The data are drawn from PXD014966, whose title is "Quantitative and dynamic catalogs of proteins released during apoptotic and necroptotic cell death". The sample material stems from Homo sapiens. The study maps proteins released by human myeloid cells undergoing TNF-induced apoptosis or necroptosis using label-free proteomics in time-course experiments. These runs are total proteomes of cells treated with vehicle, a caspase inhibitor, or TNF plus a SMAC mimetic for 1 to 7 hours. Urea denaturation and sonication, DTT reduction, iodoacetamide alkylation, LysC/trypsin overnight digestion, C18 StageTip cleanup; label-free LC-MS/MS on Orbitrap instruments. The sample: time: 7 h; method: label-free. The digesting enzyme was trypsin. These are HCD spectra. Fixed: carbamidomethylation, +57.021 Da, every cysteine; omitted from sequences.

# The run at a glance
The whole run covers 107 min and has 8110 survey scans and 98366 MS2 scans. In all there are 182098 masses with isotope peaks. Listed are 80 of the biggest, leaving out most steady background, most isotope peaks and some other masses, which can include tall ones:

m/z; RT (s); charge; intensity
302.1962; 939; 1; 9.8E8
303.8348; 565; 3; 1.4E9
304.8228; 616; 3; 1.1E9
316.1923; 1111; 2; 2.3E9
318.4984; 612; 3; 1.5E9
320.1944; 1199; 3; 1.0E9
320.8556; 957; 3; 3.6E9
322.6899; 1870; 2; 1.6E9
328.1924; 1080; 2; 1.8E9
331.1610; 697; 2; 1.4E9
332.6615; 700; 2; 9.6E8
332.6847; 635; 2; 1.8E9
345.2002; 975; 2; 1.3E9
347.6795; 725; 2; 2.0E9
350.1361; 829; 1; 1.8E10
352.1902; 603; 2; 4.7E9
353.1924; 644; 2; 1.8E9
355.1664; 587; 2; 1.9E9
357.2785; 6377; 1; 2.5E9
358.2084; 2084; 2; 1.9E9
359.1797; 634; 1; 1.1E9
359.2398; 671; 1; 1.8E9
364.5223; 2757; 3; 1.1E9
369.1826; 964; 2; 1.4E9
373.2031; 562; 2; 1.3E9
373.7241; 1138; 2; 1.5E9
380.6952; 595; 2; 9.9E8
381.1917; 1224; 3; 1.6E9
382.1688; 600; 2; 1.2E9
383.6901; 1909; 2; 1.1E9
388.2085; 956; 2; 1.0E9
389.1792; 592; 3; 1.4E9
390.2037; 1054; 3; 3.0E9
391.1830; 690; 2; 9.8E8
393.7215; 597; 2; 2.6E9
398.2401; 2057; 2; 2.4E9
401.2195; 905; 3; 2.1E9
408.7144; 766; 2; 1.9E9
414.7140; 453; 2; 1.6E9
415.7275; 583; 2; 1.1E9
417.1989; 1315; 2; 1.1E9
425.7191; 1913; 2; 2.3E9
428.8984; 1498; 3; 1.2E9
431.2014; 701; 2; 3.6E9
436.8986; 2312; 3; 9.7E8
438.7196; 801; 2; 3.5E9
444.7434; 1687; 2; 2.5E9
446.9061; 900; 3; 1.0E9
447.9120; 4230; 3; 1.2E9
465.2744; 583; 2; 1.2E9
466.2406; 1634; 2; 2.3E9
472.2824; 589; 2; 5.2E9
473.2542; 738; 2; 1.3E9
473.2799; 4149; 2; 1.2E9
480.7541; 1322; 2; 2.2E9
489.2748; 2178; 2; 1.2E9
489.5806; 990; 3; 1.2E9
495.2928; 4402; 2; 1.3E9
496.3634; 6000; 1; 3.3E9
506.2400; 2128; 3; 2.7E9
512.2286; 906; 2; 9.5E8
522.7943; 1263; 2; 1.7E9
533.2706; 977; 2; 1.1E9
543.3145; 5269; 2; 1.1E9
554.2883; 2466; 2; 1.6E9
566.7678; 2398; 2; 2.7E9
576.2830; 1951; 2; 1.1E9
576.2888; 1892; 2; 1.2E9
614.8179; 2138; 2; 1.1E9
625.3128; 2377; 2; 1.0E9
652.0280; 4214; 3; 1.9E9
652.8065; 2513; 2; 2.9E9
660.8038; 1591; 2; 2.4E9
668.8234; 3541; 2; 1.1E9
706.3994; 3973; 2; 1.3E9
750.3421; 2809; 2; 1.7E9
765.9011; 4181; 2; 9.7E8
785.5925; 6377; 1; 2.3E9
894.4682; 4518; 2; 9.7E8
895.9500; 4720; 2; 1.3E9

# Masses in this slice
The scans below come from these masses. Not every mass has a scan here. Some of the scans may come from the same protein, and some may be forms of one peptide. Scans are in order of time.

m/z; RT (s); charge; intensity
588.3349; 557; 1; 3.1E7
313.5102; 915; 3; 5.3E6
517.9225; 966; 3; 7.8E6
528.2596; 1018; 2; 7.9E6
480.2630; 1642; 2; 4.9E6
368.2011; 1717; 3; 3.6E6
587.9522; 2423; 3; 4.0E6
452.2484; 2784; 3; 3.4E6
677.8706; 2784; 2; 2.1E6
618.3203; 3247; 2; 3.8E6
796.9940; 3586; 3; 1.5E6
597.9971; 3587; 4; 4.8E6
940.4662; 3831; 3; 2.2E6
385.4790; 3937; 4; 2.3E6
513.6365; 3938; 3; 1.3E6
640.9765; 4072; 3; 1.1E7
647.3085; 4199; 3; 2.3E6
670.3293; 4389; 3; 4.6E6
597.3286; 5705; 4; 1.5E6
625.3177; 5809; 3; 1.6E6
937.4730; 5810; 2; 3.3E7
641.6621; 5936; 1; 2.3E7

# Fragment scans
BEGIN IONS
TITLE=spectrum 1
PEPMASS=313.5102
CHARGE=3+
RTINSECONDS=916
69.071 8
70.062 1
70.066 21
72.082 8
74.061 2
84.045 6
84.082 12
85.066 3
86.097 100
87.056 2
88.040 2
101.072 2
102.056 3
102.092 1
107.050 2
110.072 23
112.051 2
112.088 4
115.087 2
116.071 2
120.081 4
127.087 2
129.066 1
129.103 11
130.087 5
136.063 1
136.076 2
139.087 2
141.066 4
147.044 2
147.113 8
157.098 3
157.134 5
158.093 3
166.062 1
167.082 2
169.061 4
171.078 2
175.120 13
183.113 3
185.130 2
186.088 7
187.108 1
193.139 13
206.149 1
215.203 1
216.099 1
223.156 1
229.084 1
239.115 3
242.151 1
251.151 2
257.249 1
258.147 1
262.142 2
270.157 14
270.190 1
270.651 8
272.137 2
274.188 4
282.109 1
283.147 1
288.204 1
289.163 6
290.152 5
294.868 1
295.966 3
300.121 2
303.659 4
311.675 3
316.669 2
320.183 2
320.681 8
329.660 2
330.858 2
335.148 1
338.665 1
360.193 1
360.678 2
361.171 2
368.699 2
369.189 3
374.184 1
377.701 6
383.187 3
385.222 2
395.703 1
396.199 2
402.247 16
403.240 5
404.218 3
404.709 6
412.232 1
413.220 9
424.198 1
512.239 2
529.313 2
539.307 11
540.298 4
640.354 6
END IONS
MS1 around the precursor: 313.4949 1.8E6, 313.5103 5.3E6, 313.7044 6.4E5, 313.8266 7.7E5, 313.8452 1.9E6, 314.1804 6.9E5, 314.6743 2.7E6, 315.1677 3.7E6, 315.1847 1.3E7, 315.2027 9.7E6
Annotated peaks: [(74.061, "immonium T"), (86.097, "immonium L/I"), (87.056, "immonium N"), (110.072, "immonium H"), (112.088, "immonium R-NH3"), (157.134, "a2"), (158.093, "y1-NH3"), (175.120, "y1"), (185.130, "b2"), (186.088, "AN internal"), (216.099, "NT internal"), (223.156, "HL-CO internal"), (239.115, "TH internal"), (251.151, "HL internal"), (270.157, "y4++"), (272.137, "y2-NH3"), (289.163, "y2"), (311.675, "y5-H2O++"), (320.681, "y5++"), (368.699, "y6-H2O++"), (369.189, "y6-NH3++"), (377.701, "y6++"), (385.222, "y3-NH3"), (402.247, "y3"), (404.218, "y7-H2O++"), (404.709, "y7-NH3++"), (413.220, "y7++"), (424.198, "ANTH internal"), (539.307, "y4"), (640.354, "y5")]
Peptide: IANTHLNR (prob. 99%)

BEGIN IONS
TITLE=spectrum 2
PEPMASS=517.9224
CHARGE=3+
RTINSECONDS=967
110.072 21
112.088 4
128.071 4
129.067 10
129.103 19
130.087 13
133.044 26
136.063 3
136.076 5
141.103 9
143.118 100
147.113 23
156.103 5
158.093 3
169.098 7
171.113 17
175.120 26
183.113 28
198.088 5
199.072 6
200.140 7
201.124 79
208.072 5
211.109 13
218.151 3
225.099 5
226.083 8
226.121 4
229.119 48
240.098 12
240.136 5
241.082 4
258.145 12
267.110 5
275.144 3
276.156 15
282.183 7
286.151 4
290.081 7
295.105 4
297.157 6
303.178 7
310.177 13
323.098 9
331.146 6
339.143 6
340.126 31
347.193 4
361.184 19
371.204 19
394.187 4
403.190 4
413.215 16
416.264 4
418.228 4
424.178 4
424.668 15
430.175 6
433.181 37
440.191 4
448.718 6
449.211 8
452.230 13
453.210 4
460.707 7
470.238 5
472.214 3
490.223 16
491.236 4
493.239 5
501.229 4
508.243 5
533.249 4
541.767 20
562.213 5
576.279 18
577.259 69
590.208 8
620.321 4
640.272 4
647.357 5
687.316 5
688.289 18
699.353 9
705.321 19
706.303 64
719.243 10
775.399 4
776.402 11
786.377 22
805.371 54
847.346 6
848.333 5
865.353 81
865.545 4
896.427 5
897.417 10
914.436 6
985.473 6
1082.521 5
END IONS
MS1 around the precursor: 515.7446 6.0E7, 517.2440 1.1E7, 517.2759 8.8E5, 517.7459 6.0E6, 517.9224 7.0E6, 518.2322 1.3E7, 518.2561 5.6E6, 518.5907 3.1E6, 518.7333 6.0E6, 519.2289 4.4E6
Annotated peaks: [(110.072, "immonium H"), (129.103, "y1-H2O"), (130.087, "y1-NH3"), (147.113, "y1"), (225.099, "b2-H2O"), (226.083, "b2-NH3"), (258.145, "y2-H2O"), (276.156, "y2"), (282.183, "LPA internal"), (297.157, "PAQ internal"), (339.143, "b3-H2O"), (340.126, "b3-NH3"), (347.193, "y3"), (418.228, "y4"), (448.718, "y9-H2O++"), (449.211, "y9-NH3++"), (452.230, "b4-H2O"), (453.210, "b4-NH3"), (470.238, "b4"), (493.239, "y10++"), (533.249, "y11-NH3++"), (541.767, "y11++"), (620.321, "b6-H2O"), (786.377, "y8"), (896.427, "y9-H2O"), (897.417, "y9-NH3"), (914.436, "y9"), (985.473, "y10"), (1082.521, "y11")]
Peptide: QNNLPAQSGSHAAEK (prob. 99%)
Probably mixed in: GICEYHEK/2 at m/z 518.23, with b2 171.113, b3 331.146, y3 413.215, y4 576.279, y5 705.321, y6 865.353

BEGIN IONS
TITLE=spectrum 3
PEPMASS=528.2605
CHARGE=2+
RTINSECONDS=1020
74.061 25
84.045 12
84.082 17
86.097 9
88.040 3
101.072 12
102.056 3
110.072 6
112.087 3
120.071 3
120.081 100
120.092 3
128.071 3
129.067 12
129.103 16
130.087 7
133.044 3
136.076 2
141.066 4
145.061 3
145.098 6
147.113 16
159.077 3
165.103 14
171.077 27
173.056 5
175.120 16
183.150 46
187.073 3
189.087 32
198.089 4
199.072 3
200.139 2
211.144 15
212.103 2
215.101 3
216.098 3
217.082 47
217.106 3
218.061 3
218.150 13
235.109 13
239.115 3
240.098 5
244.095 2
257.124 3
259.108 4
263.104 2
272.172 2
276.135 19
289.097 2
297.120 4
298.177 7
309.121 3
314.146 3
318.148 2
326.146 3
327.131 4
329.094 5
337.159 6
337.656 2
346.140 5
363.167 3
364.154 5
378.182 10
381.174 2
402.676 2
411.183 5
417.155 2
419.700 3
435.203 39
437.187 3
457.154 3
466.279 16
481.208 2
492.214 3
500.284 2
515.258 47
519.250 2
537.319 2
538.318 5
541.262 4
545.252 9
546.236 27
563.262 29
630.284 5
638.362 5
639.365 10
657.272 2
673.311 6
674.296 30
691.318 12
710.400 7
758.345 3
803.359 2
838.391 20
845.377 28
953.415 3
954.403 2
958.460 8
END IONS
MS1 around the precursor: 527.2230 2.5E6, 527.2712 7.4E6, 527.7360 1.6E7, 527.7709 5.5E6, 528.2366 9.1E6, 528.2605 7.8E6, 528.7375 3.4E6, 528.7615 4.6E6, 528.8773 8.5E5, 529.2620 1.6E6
Annotated peaks: [(84.045, "immonium Q-NH3"), (86.097, "immonium L/I"), (88.040, "immonium D"), (101.072, "immonium Q"), (112.087, "immonium R-NH3"), (175.120, "y1"), (183.150, "a2"), (211.144, "b2"), (298.177, "b3"), (515.258, "y4"), (519.250, "precursor-H2O++"), (541.262, "b5"), (630.284, "y5"), (758.345, "y6"), (845.377, "y7"), (958.460, "y8")]
Peptide: PLSQDPQDR (prob. 99%)

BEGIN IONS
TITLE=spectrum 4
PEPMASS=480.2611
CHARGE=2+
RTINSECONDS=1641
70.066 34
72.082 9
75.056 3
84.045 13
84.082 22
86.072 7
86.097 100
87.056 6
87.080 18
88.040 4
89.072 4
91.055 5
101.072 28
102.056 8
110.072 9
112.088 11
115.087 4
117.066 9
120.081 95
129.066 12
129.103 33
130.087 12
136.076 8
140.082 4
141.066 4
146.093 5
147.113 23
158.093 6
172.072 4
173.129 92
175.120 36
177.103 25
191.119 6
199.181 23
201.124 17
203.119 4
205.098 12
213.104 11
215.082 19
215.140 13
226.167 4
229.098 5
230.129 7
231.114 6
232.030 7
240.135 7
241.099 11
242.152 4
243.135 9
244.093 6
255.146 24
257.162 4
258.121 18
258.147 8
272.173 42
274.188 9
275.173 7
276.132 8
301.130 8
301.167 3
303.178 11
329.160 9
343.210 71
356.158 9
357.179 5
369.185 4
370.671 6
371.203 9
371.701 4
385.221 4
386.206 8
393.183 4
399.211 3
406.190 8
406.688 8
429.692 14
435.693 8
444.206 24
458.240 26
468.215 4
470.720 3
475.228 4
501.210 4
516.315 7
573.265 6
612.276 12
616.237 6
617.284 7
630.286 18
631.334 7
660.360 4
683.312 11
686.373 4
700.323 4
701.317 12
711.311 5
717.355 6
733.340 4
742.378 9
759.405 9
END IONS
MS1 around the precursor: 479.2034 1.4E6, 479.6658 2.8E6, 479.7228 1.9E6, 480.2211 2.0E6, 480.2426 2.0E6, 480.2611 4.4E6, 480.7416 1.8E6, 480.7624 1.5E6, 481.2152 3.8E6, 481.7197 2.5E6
Annotated peaks: [(84.045, "immonium Q-NH3"), (84.082, "immonium K-NH3"), (86.097, "immonium L/I"), (88.040, "immonium D"), (101.072, "immonium Q"), (129.103, "y1-H2O"), (130.087, "y1-NH3"), (147.113, "y1"), (173.129, "a2"), (201.124, "b2"), (257.162, "y2-H2O"), (258.147, "y2-NH3"), (275.173, "y2"), (357.179, "LQD internal"), (371.203, "y6-H2O++"), (385.221, "y3-H2O"), (386.206, "y3-NH3"), (444.206, "b4"), (516.315, "y4"), (631.334, "y5"), (742.378, "y6-NH3"), (759.405, "y6")]
Peptide: SLQDLQQK (prob. 98%)

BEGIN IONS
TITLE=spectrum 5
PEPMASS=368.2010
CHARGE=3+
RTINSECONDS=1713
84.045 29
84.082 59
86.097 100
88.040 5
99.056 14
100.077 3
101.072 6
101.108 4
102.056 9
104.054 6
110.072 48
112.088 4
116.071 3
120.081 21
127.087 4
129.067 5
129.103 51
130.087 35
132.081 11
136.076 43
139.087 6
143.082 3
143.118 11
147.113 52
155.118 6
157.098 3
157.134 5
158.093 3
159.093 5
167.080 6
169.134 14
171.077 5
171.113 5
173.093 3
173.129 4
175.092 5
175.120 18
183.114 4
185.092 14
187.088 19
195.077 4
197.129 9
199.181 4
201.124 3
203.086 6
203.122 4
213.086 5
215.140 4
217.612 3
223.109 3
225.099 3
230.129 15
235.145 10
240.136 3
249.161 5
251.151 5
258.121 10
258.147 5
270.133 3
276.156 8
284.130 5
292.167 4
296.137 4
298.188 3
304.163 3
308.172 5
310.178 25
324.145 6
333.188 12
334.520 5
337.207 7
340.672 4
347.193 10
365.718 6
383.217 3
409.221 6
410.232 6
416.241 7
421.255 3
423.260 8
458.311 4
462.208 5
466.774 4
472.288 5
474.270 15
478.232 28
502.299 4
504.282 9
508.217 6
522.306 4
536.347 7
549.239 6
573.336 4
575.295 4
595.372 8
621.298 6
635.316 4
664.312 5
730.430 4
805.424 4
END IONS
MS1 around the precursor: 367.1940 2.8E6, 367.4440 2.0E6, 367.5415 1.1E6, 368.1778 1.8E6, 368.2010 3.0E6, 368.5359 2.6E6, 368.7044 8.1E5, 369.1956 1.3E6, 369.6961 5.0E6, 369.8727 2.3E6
Annotated peaks: [(84.082, "immonium K-NH3"), (86.097, "immonium L/I"), (101.108, "immonium K"), (110.072, "immonium H"), (129.103, "y1-H2O"), (130.087, "y1-NH3"), (136.076, "immonium Y"), (143.082, "a2"), (147.113, "y1"), (171.077, "b2"), (284.130, "b6++"), (292.167, "y2-H2O"), (296.137, "TGH internal"), (308.172, "GHL internal"), (310.178, "y2"), (337.207, "y5++"), (340.672, "b7++"), (365.718, "y6++"), (409.221, "TGHL internal"), (416.241, "y7++"), (421.255, "GHLI internal"), (423.260, "y3"), (536.347, "y4"), (549.239, "b6-H2O"), (730.430, "y6")]
Peptide: ST[Dehydrated]TTGHLIYK (prob. 45%) / S[Dehydrated]TTTGHLIYK (prob. 35%) / STT[Dehydrated]TGHLIYK (prob. 5%)

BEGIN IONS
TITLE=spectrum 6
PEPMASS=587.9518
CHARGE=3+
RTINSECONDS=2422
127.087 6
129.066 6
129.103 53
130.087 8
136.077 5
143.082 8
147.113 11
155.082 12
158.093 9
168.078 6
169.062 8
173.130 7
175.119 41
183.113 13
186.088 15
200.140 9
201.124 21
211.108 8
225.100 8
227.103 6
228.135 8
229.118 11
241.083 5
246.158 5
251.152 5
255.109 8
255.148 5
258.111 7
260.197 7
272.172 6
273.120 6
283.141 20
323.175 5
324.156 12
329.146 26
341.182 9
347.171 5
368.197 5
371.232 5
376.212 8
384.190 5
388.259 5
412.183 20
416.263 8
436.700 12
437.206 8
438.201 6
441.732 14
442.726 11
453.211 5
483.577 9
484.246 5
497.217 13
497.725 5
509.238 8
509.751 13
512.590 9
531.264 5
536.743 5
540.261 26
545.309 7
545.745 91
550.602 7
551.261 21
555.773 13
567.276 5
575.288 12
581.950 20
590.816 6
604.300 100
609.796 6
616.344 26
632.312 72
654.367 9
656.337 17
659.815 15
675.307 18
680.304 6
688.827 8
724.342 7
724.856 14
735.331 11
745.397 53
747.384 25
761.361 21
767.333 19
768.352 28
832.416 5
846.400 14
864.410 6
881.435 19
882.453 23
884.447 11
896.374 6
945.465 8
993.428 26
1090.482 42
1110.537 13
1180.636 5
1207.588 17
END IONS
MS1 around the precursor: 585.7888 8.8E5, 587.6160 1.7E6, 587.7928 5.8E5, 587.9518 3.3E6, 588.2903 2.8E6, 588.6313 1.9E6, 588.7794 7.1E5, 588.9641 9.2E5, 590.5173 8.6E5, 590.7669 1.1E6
Annotated peaks: [(158.093, "a2"), (168.078, "b2-H2O"), (169.062, "b2-NH3"), (175.119, "y1"), (186.088, "b2"), (255.109, "b3-H2O"), (273.120, "b3"), (324.156, "PPE internal"), (347.171, "y3"), (368.197, "b4-H2O"), (376.212, "b8-H2O++"), (497.217, "y9++"), (536.743, "y10-H2O++"), (545.745, "y10++"), (551.261, "y5"), (581.950, "precursor-H2O+++"), (609.796, "y11++"), (680.304, "y6"), (688.827, "y13++"), (767.333, "y7"), (896.374, "y8"), (993.428, "y9"), (1090.482, "y10")]
Peptide: QGSLSAKPPESEGFGDR (prob. 99%)

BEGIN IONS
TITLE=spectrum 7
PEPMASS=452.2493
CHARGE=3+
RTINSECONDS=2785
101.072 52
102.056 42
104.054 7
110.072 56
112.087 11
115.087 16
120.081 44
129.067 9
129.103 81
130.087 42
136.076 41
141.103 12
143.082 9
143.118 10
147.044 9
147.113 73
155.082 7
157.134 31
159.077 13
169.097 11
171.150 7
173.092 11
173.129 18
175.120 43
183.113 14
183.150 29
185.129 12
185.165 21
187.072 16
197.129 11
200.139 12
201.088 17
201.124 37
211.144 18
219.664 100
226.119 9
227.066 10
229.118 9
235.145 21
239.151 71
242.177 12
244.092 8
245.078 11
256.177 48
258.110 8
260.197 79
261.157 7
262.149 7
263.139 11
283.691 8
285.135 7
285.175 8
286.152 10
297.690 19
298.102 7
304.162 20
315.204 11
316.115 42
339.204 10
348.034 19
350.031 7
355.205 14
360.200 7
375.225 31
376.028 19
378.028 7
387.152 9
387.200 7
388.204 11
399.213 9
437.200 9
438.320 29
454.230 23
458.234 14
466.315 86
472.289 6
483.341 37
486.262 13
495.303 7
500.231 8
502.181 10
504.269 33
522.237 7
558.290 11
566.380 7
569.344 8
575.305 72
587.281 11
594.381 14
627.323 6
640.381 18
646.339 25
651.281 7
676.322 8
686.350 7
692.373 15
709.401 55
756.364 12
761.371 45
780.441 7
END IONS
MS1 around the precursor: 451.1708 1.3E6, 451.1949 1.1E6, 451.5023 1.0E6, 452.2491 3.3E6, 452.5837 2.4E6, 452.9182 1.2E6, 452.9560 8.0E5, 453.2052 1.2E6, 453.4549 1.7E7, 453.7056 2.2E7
Annotated peaks: [(101.072, "immonium Q"), (102.056, "immonium E"), (112.087, "immonium R-NH3"), (129.103, "y1-H2O"), (130.087, "y1-NH3"), (147.113, "y1"), (239.151, "b2-NH3"), (256.177, "b2"), (258.110, "DAA internal"), (260.197, "y2"), (297.690, "b5++"), (298.102, "AED-H2O internal"), (316.115, "AED internal"), (339.204, "PLQ internal"), (355.205, "b6++"), (375.225, "y3"), (387.152, "DAAE internal"), (438.320, "a4"), (454.230, "PLQD internal"), (466.315, "b4"), (486.262, "y4-H2O"), (495.303, "RPLQ internal"), (504.269, "y4"), (575.305, "y5"), (646.339, "y6"), (692.373, "b6-NH3"), (709.401, "b6"), (761.371, "y7"), (780.441, "b7")]
Peptide: VRPLQDAAEDLK (prob. 99%)

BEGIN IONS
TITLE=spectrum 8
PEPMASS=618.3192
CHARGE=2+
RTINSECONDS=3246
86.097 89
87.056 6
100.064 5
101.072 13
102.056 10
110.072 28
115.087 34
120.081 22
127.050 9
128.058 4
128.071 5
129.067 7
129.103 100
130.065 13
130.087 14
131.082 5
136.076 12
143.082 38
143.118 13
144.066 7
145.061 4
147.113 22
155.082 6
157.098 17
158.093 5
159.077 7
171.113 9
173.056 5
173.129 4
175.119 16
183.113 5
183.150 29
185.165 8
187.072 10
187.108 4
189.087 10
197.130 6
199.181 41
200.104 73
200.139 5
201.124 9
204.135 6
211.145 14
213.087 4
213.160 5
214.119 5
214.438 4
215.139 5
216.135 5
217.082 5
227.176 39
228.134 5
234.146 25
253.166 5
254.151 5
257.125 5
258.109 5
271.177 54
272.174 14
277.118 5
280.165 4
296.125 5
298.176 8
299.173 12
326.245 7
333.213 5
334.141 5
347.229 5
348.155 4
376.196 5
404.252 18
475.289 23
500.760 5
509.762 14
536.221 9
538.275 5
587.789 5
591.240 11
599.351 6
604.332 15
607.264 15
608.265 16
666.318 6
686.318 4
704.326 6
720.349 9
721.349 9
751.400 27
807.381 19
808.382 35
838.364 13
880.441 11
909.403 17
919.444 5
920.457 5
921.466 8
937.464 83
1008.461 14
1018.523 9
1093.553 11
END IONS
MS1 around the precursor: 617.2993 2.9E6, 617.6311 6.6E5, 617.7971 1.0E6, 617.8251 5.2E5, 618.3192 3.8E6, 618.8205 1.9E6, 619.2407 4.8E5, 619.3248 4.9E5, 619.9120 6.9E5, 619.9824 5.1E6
Annotated peaks: [(86.097, "immonium L/I"), (102.056, "immonium E"), (115.087, "a2"), (120.081, "immonium F"), (129.103, "y1-H2O"), (130.087, "y1-NH3"), (143.082, "b2"), (147.113, "y1"), (200.104, "b3"), (214.119, "GVG internal"), (216.135, "y2-H2O"), (228.134, "AGV internal"), (234.146, "y2"), (258.109, "EAG internal"), (271.177, "a4"), (299.173, "b4"), (334.141, "GEF internal"), (347.229, "y3"), (348.155, "FEA internal"), (404.252, "y4"), (475.289, "y5"), (509.762, "y10-H2O++"), (538.275, "y11-H2O++"), (604.332, "y6"), (751.400, "y7"), (880.441, "y8"), (937.464, "y9"), (1018.523, "y10-H2O"), (1093.553, "y11")]
Peptide: AAGVGEFEAGISK (prob. 99%)

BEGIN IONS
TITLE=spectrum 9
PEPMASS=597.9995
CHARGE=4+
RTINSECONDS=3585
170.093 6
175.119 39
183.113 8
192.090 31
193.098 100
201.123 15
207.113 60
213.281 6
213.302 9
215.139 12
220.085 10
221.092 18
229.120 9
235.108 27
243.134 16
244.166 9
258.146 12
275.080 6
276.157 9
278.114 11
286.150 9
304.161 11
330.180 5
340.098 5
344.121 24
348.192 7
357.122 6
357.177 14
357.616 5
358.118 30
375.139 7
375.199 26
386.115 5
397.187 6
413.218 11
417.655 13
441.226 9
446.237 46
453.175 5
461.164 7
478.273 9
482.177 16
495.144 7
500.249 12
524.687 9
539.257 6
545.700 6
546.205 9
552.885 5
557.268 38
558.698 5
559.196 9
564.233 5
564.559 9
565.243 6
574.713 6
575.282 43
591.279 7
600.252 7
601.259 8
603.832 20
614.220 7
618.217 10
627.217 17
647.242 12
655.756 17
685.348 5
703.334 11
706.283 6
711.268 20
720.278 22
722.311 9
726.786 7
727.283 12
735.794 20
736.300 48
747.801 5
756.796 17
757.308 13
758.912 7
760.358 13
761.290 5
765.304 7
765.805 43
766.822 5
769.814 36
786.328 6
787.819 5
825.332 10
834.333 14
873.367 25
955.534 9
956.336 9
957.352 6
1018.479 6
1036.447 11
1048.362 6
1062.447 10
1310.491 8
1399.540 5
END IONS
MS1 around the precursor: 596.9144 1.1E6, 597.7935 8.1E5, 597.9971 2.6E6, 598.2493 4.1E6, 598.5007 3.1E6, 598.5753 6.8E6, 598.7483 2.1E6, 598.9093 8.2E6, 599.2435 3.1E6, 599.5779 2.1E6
Annotated peaks: [(207.113, "y3++"), (235.108, "b2"), (258.146, "y2-H2O"), (276.157, "y2"), (330.180, "b3-H2O"), (348.192, "b3"), (357.177, "LEN internal"), (413.218, "y3"), (461.164, "YHC internal"), (591.279, "b5"), (647.242, "y9-NH3++"), (655.756, "y9++"), (711.268, "y10-H2O++"), (720.278, "y10++"), (722.311, "b6"), (736.300, "y5"), (761.290, "y11-NH3++"), (769.814, "y11++"), (825.332, "y12-H2O++"), (834.333, "y12++"), (873.367, "y6"), (1062.447, "b9-NH3"), (1310.491, "y9")]
Peptide: SFLENMEVECNYHCYHEK (prob. 99%)

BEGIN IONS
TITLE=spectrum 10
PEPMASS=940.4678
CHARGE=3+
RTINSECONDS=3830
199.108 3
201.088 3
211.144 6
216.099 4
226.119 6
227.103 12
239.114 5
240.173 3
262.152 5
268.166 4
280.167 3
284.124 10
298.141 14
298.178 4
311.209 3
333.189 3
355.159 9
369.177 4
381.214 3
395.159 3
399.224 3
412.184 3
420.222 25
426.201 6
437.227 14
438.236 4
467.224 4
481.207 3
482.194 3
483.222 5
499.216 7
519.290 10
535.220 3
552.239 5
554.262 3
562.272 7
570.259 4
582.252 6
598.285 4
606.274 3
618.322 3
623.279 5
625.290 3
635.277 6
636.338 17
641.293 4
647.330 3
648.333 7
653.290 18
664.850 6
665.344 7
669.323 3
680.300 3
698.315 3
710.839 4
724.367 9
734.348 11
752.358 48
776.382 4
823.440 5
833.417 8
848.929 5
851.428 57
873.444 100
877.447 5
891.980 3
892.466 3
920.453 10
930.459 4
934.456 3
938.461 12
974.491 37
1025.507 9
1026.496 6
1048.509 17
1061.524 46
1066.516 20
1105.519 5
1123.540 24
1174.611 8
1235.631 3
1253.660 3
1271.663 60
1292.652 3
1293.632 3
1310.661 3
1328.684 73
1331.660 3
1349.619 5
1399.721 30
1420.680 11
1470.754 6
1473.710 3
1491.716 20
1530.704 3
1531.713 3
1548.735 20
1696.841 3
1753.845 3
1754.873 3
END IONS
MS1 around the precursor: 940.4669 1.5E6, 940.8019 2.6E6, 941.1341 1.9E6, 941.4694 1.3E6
Annotated peaks: [(199.108, "TP internal"), (201.088, "EA internal"), (211.144, "PL internal"), (216.099, "SQ internal"), (226.119, "PQ internal"), (227.103, "PE internal"), (239.114, "b2"), (262.152, "y2"), (268.166, "GPL internal"), (280.167, "PLS-H2O internal"), (284.124, "GPE internal"), (298.141, "PEA internal"), (298.178, "PLS internal"), (333.189, "y3"), (355.159, "PQE internal"), (369.177, "PEAA internal"), (399.224, "PLST internal"), (412.184, "QGPE internal"), (420.222, "y4"), (426.201, "PEAAG internal"), (437.227, "y8++"), (467.224, "b4"), (519.290, "y5"), (554.262, "a5"), (562.272, "b11++"), (582.252, "b5"), (635.277, "b6-H2O"), (636.338, "y12++"), (648.333, "y6"), (653.290, "b6"), (664.850, "y13++"), (710.839, "b14++"), (724.367, "a7"), (734.348, "b7-H2O"), (752.358, "b7"), (776.382, "y7"), (833.417, "b8-H2O"), (848.929, "y17++"), (851.428, "b8"), (873.444, "y8"), (877.447, "y18++"), (920.453, "b9-H2O"), (934.456, "precursor-H2O+++"), (938.461, "b9"), (974.491, "y9"), (1025.507, "y21-H2O++"), (1048.509, "b10-H2O"), (1061.524, "y10"), (1066.516, "b10"), (1105.519, "b11-H2O"), (1123.540, "b11"), (1174.611, "y11"), (1253.660, "y12-H2O"), (1271.663, "y12"), (1310.661, "y13-H2O"), (1328.684, "y13"), (1399.721, "y14"), (1420.680, "b14"), (1470.754, "y15"), (1473.710, "b15-H2O"), (1491.716, "b15"), (1530.704, "b16-H2O"), (1531.713, "b16-NH3"), (1548.735, "b16"), (1696.841, "y17")]
Peptide: HTVEDAVVSQGPEAAGPLSTPQEVSASR (prob. 99%)

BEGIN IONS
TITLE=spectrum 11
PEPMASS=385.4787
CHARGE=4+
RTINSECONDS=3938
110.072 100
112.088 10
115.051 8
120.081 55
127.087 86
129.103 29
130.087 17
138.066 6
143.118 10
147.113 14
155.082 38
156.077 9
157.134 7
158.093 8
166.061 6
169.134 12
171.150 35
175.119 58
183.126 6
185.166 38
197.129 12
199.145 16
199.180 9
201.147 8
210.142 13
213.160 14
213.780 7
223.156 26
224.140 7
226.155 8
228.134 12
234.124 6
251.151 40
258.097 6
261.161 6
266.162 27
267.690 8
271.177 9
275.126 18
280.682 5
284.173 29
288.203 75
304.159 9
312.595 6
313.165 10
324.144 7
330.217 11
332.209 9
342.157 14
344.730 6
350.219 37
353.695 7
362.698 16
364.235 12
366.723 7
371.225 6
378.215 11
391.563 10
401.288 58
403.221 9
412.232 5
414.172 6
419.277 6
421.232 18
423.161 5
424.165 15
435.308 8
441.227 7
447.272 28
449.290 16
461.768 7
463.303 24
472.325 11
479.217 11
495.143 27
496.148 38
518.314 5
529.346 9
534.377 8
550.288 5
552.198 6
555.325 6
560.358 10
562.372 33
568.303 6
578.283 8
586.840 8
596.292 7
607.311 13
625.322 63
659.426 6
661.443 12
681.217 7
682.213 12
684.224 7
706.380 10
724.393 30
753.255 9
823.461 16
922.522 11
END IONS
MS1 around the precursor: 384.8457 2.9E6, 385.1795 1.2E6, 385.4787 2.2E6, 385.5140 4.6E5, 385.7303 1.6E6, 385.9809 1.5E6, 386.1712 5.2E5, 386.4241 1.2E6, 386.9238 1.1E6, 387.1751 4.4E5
Annotated peaks: [(110.072, "immonium H"), (120.081, "immonium F"), (127.087, "a2"), (129.103, "y1-H2O"), (130.087, "y1-NH3"), (147.113, "y1"), (155.082, "b2"), (226.155, "a3"), (266.162, "y2-H2O"), (284.173, "y2"), (313.165, "y5++"), (342.157, "GFH internal"), (350.219, "VLH internal"), (362.698, "y6++"), (364.235, "LHI internal"), (371.225, "y13++++"), (391.563, "y10+++"), (403.221, "y3-H2O"), (412.232, "y7++"), (421.232, "y3"), (441.227, "VGFH internal"), (447.272, "PVLH internal"), (449.290, "HIVV internal"), (461.768, "y8++"), (463.303, "VLHI internal"), (479.217, "GFHH internal"), (518.314, "y9++"), (550.288, "y4-H2O"), (560.358, "PVLHI internal"), (568.303, "y4"), (586.840, "y10++"), (625.322, "y5"), (659.426, "PVLHIV internal"), (724.393, "y6"), (823.461, "y7"), (922.522, "y8")]
Peptide: GPVLHIVVVGFHHK (prob. 99%)

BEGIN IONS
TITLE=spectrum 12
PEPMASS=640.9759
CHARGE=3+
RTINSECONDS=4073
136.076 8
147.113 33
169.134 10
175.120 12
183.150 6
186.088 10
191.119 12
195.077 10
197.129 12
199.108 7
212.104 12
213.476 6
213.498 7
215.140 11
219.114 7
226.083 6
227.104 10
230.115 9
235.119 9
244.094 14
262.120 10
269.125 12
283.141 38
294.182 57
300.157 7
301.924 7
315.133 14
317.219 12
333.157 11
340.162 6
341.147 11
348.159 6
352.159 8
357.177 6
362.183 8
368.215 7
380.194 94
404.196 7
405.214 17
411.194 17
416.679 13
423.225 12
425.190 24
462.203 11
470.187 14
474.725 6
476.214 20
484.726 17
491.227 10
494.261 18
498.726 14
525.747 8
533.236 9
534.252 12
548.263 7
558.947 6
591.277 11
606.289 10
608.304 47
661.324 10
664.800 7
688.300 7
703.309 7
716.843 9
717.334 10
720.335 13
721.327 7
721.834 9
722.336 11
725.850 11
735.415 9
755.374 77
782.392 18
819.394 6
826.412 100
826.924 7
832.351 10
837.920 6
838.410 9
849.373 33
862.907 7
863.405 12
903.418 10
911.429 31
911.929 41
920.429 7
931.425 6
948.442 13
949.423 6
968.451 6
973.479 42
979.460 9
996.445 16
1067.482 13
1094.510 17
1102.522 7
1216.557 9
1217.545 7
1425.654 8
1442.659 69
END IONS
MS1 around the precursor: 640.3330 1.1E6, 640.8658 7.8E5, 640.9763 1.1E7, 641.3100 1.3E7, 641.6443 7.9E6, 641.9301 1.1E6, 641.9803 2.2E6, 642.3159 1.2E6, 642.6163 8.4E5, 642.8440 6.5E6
Annotated peaks: [(147.113, "y1"), (169.134, "a2"), (186.088, "NA internal"), (191.119, "FA-CO internal"), (195.077, "PD[Dehydrated] internal"), (197.129, "b2"), (199.108, "PE-CO internal"), (219.114, "FA internal"), (226.083, "EN-H2O internal"), (227.104, "PE internal"), (244.094, "EN internal"), (262.120, "FN internal"), (283.141, "D[Dehydrated]GK internal"), (294.182, "y2"), (315.133, "NAE internal"), (333.157, "b4-H2O"), (341.147, "PEN internal"), (348.159, "EFA internal"), (380.194, "PD[Dehydrated]GK internal"), (404.196, "AFNA internal"), (405.214, "y3-H2O"), (423.225, "y3"), (470.187, "PENE internal"), (474.725, "b9++"), (494.261, "y4"), (548.263, "b10++"), (591.277, "y5-NH3"), (606.289, "PD[Dehydrated]GKPE internal"), (608.304, "y5"), (664.800, "y11-NH3++"), (721.834, "y12++"), (722.336, "y12++ M+1"), (755.374, "y6"), (819.394, "b8"), (826.412, "y7"), (862.907, "y15++"), (863.405, "y15++ M+1"), (911.429, "y16++"), (911.929, "y16++ M+1"), (931.425, "b9-NH3"), (948.442, "b9"), (973.479, "y8"), (1102.522, "y9"), (1216.557, "y10"), (1442.659, "y12")]
Peptide: VPD[Dehydrated]GKPENEFAFNAEFK (prob. 85%)

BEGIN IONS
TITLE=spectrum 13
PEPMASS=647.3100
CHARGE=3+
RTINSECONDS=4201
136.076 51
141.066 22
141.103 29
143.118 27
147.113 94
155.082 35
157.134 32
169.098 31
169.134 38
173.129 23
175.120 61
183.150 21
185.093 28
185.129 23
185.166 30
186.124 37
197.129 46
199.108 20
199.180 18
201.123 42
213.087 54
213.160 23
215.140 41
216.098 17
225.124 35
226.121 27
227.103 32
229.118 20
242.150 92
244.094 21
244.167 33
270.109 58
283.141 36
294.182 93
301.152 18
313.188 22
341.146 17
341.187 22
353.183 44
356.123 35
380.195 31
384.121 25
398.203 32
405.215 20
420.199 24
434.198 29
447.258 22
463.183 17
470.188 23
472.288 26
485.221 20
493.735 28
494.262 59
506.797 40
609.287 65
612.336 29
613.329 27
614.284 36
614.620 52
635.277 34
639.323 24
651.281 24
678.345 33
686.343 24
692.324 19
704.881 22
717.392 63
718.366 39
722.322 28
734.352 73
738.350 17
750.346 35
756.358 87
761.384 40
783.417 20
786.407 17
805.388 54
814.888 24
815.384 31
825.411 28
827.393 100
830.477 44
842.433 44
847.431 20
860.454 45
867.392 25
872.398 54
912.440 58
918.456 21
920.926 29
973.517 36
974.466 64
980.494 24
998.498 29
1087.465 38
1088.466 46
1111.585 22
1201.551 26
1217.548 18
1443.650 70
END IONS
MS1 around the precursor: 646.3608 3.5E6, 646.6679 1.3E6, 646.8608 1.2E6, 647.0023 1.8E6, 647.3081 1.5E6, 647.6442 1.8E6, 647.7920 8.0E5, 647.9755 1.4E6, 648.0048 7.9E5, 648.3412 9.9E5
Against scan 12, the neutral mass is about 19.00 Da heavier. The peaks in common include scan 12's b2, y1, y2 and y4. Shifted by that mass, divided by the ion's charge: scan 12's y15++ to 872.398, y16++ to 920.926.
Annotated peaks: [(147.113, "y1"), (169.134, "a2"), (197.129, "b2"), (270.109, "PDG internal"), (294.182, "y2"), (301.152, "DGK internal"), (341.146, "PEN internal"), (353.183, "b7-H2O++"), (398.203, "PDGK internal"), (405.215, "y3-H2O"), (463.183, "FN[Deamidated]AE internal"), (470.188, "PENE internal"), (494.262, "y4"), (609.287, "y5"), (614.284, "y16+++"), (614.620, "y16+++ M+1"), (722.322, "y12++"), (738.350, "y6-H2O"), (750.346, "b14-H2O++"), (756.358, "y6"), (814.888, "y14++"), (815.384, "y14++ M+1"), (827.393, "y7"), (872.398, "y15++"), (920.926, "y16++"), (974.466, "y8"), (1217.548, "y10"), (1443.650, "y12")]
Peptide: VPDGKPENEFAFN[Deamidated]AEFK (prob. 99%)

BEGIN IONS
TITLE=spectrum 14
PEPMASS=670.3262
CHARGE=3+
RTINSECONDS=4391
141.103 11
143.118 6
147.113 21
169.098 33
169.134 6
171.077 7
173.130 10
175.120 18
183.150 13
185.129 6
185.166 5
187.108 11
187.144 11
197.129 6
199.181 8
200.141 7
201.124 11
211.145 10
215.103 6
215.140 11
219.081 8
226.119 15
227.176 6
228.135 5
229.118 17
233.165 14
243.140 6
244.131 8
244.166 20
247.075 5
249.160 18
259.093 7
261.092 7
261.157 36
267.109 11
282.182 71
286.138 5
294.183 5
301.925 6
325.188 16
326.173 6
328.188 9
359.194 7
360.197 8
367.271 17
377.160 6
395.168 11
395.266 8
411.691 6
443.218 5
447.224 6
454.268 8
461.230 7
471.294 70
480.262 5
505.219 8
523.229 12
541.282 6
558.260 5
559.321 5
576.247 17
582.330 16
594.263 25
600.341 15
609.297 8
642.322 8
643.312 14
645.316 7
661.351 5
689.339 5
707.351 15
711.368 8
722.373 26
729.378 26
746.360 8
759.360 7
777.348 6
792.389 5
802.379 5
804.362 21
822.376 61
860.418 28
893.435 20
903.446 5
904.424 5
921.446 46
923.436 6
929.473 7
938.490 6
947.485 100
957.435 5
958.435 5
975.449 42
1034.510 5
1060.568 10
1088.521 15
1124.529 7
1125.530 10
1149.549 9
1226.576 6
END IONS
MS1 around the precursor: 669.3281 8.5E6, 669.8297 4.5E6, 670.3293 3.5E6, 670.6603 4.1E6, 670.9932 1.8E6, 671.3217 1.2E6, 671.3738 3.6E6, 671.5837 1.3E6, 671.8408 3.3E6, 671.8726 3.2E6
Annotated peaks: [(147.113, "y1"), (183.150, "PI-CO internal"), (185.129, "AL internal"), (187.108, "DV-CO internal"), (200.141, "IN-CO internal"), (201.124, "LD-CO internal"), (211.145, "PI internal"), (215.103, "DV internal"), (219.081, "DM-CO internal"), (228.135, "IN internal"), (229.118, "LD internal"), (244.131, "y2-NH3"), (247.075, "DM internal"), (259.093, "EE internal"), (261.092, "ME internal"), (261.157, "y2"), (267.109, "b2"), (325.188, "PIN internal"), (328.188, "LDV internal"), (377.160, "b3-H2O"), (395.168, "b3"), (411.691, "b7++"), (443.218, "DVLD internal"), (454.268, "y4-NH3"), (461.230, "b8++"), (471.294, "y4"), (505.219, "b4-H2O"), (523.229, "b4"), (576.247, "b5-H2O"), (582.330, "y5-H2O"), (594.263, "b5"), (600.341, "y5"), (643.312, "y11-NH3++"), (689.339, "b6-H2O"), (707.351, "b6"), (711.368, "y6-H2O"), (729.378, "y6"), (804.362, "b7-H2O"), (822.376, "b7"), (860.418, "y7"), (903.446, "b8-H2O"), (904.424, "b8-NH3"), (921.446, "b8"), (957.435, "y8-H2O"), (958.435, "y8-H2O M+1"), (975.449, "y8"), (1088.521, "y9"), (1149.549, "b10")]
Peptide: EHQQALDVLDMEEPINK (prob. 99%)

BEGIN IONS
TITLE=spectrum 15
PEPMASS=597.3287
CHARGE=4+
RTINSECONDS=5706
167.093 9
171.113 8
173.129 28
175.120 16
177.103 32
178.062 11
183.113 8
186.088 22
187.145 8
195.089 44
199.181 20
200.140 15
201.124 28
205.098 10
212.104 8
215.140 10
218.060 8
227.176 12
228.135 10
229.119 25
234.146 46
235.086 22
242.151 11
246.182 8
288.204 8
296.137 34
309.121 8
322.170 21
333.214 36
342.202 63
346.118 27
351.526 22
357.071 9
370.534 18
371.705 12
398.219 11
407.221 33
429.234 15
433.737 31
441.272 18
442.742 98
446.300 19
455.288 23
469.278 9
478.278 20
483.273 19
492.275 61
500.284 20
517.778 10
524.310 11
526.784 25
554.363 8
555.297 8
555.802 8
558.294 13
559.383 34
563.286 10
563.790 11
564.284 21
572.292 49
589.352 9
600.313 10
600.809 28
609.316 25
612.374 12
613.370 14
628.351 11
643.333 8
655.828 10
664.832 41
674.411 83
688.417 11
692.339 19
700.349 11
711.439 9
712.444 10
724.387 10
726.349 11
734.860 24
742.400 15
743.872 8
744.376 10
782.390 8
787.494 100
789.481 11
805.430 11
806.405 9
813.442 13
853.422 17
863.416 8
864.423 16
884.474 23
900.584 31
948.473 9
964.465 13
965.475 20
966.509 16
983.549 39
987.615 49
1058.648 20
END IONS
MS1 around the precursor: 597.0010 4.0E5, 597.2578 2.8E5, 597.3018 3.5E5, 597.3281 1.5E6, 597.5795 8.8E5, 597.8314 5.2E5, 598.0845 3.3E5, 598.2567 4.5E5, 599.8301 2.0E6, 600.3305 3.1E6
Annotated peaks: [(167.093, "a2"), (171.113, "VA internal"), (173.129, "SL-CO internal"), (183.113, "SL-H2O internal"), (186.088, "GQ internal"), (195.089, "b2"), (199.181, "LI-CO internal"), (201.124, "SL internal"), (215.140, "y4-NH3++"), (218.060, "CG internal"), (227.176, "LI internal"), (229.119, "ID internal"), (234.146, "y2"), (242.151, "VAA internal"), (296.137, "b3"), (322.170, "b6++"), (333.214, "y3"), (342.202, "LID internal"), (346.118, "CGQ internal"), (371.705, "b7++"), (398.219, "b8-H2O++"), (407.221, "b8++"), (429.234, "SLID internal"), (433.737, "b9-H2O++"), (441.272, "DLLV internal"), (442.742, "b9++"), (446.300, "y4"), (455.288, "LIDL internal"), (483.273, "b10-H2O++"), (492.275, "b10++"), (559.383, "y5"), (563.286, "b11-H2O++"), (563.790, "b11-H2O++ M+1"), (572.292, "b11++"), (589.352, "PLHVAA internal"), (600.809, "b12++"), (613.370, "y12-H2O++"), (643.333, "b6"), (655.828, "b13-H2O++"), (664.832, "b13++"), (674.411, "y6"), (700.349, "b14++"), (724.387, "b7-H2O"), (734.860, "b15-H2O++"), (742.400, "b7"), (743.872, "b15++"), (744.376, "b15++ M+1"), (787.494, "y7"), (813.442, "b8"), (884.474, "b9"), (900.584, "y8"), (983.549, "b10"), (987.615, "y9"), (1058.648, "y10")]
Peptide: GHTPLHVAAVCGQASLIDLLVSK (prob. 99%)

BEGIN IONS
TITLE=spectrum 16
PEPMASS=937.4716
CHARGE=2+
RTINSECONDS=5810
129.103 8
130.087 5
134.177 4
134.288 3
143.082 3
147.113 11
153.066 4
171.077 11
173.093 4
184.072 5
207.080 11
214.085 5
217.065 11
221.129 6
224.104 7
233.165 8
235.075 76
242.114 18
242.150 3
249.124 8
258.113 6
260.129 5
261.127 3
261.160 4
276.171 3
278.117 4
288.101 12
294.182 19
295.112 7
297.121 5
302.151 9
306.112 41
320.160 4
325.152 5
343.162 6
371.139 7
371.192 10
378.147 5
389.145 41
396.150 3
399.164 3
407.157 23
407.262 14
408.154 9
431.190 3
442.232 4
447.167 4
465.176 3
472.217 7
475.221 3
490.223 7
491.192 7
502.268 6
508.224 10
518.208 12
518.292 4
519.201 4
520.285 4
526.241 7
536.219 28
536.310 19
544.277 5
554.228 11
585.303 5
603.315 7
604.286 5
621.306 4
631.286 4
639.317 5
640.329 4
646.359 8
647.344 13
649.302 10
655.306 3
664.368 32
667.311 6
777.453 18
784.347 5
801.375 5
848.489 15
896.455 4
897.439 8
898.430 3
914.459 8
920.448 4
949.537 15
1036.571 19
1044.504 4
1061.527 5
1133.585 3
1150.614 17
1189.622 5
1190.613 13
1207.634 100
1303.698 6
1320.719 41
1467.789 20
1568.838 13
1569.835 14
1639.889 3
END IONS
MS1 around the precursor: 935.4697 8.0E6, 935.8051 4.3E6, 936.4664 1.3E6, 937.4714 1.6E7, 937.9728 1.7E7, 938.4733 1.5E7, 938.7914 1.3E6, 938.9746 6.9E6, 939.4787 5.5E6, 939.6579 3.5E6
Annotated peaks: [(129.103, "y1-H2O"), (130.087, "y1-NH3"), (147.113, "y1"), (171.077, "b2-CH4SO"), (173.093, "AT internal"), (207.080, "a2"), (217.065, "b2-H2O"), (221.129, "TF-CO internal"), (233.165, "FI-CO internal"), (235.075, "b2"), (242.114, "b3-CH4SO"), (242.150, "IQ internal"), (249.124, "TF internal"), (261.160, "FI internal"), (276.171, "y2-H2O"), (278.117, "a3"), (288.101, "b3-H2O"), (294.182, "y2"), (302.151, "ATF-H2O internal"), (306.112, "b3"), (320.160, "ATF internal"), (343.162, "b4-CH4SO"), (371.192, "IQE internal"), (407.157, "b4"), (407.262, "y3"), (442.232, "AIQE internal"), (536.219, "b5-H2O"), (536.310, "y4"), (554.228, "b5"), (603.315, "b6-CH4SO"), (639.317, "a6"), (646.359, "y5-H2O"), (647.344, "y5-NH3"), (649.302, "b6-H2O"), (664.368, "y5"), (667.311, "b6"), (777.453, "y6"), (848.489, "y7"), (949.537, "y8"), (1036.571, "y9"), (1133.585, "y10-NH3"), (1150.614, "y10"), (1189.622, "y11-H2O"), (1190.613, "y11-NH3"), (1207.634, "y11"), (1303.698, "y12-NH3"), (1320.719, "y12"), (1467.789, "y13"), (1568.838, "y14"), (1569.835, "y14 M+1")]
Peptide: M[Oxidation]SATFIGNSTAIQELFK (prob. 99%)

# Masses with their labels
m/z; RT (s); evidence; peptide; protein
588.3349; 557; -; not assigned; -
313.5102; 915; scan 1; IANTHLNR; KIF23
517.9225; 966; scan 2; QNNLPAQSGSHAAEK; ANKRD27
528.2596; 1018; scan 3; PLSQDPQDR; SKIC2
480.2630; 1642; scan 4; SLQDLQQK; ANKRD27
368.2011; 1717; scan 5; ST[Dehydrated]TTGHLIYK (site uncertain); EEF1A1 (or a close relative)
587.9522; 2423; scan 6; QGSLSAKPPESEGFGDR; ANKRD27
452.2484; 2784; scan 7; VRPLQDAAEDLK; TRIM11
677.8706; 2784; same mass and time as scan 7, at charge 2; VRPLQDAAEDLK; TRIM11
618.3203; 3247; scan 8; AAGVGEFEAGISK; EEF1A1 (or a close relative)
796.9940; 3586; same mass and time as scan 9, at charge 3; SFLENMEVECNYHCYHEK; COA7
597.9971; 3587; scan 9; SFLENMEVECNYHCYHEK; COA7
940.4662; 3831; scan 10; HTVEDAVVSQGPEAAGPLSTPQEVSASR; ANKRD27
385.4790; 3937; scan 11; GPVLHIVVVGFHHK; AVL9
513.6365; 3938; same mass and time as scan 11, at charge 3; GPVLHIVVVGFHHK; AVL9
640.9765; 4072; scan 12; VPD[Dehydrated]GKPENEFAFNAEFK; PPA1
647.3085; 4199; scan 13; VPDGKPENEFAFN[Deamidated]AEFK; PPA1
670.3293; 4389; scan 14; EHQQALDVLDMEEPINK; CDC16
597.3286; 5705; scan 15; GHTPLHVAAVCGQASLIDLLVSK; ANKRD27
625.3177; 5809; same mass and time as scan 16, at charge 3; M[Oxidation]SATFIGNSTAIQELFK; TUBB4B (or a close relative)
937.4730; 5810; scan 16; M[Oxidation]SATFIGNSTAIQELFK; TUBB4B (or a close relative)
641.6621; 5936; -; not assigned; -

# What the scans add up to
- Scans 2, 4, 6, 10 and 15: 5 peptides of Ankyrin repeat domain-containing protein 27 (ANKRD27, Q96NW4). These scans cover residues 245-252, 364-380, 463-485, 983-997 and 1022-1049 of its 1050 residues.
- Scans 5 and 8: 2 peptides of Elongation factor 1-alpha 1 (EEF1A1, P68104). These scans cover residues 21-30 and 117-129 of its 462 residues. Each could also come from a close relative.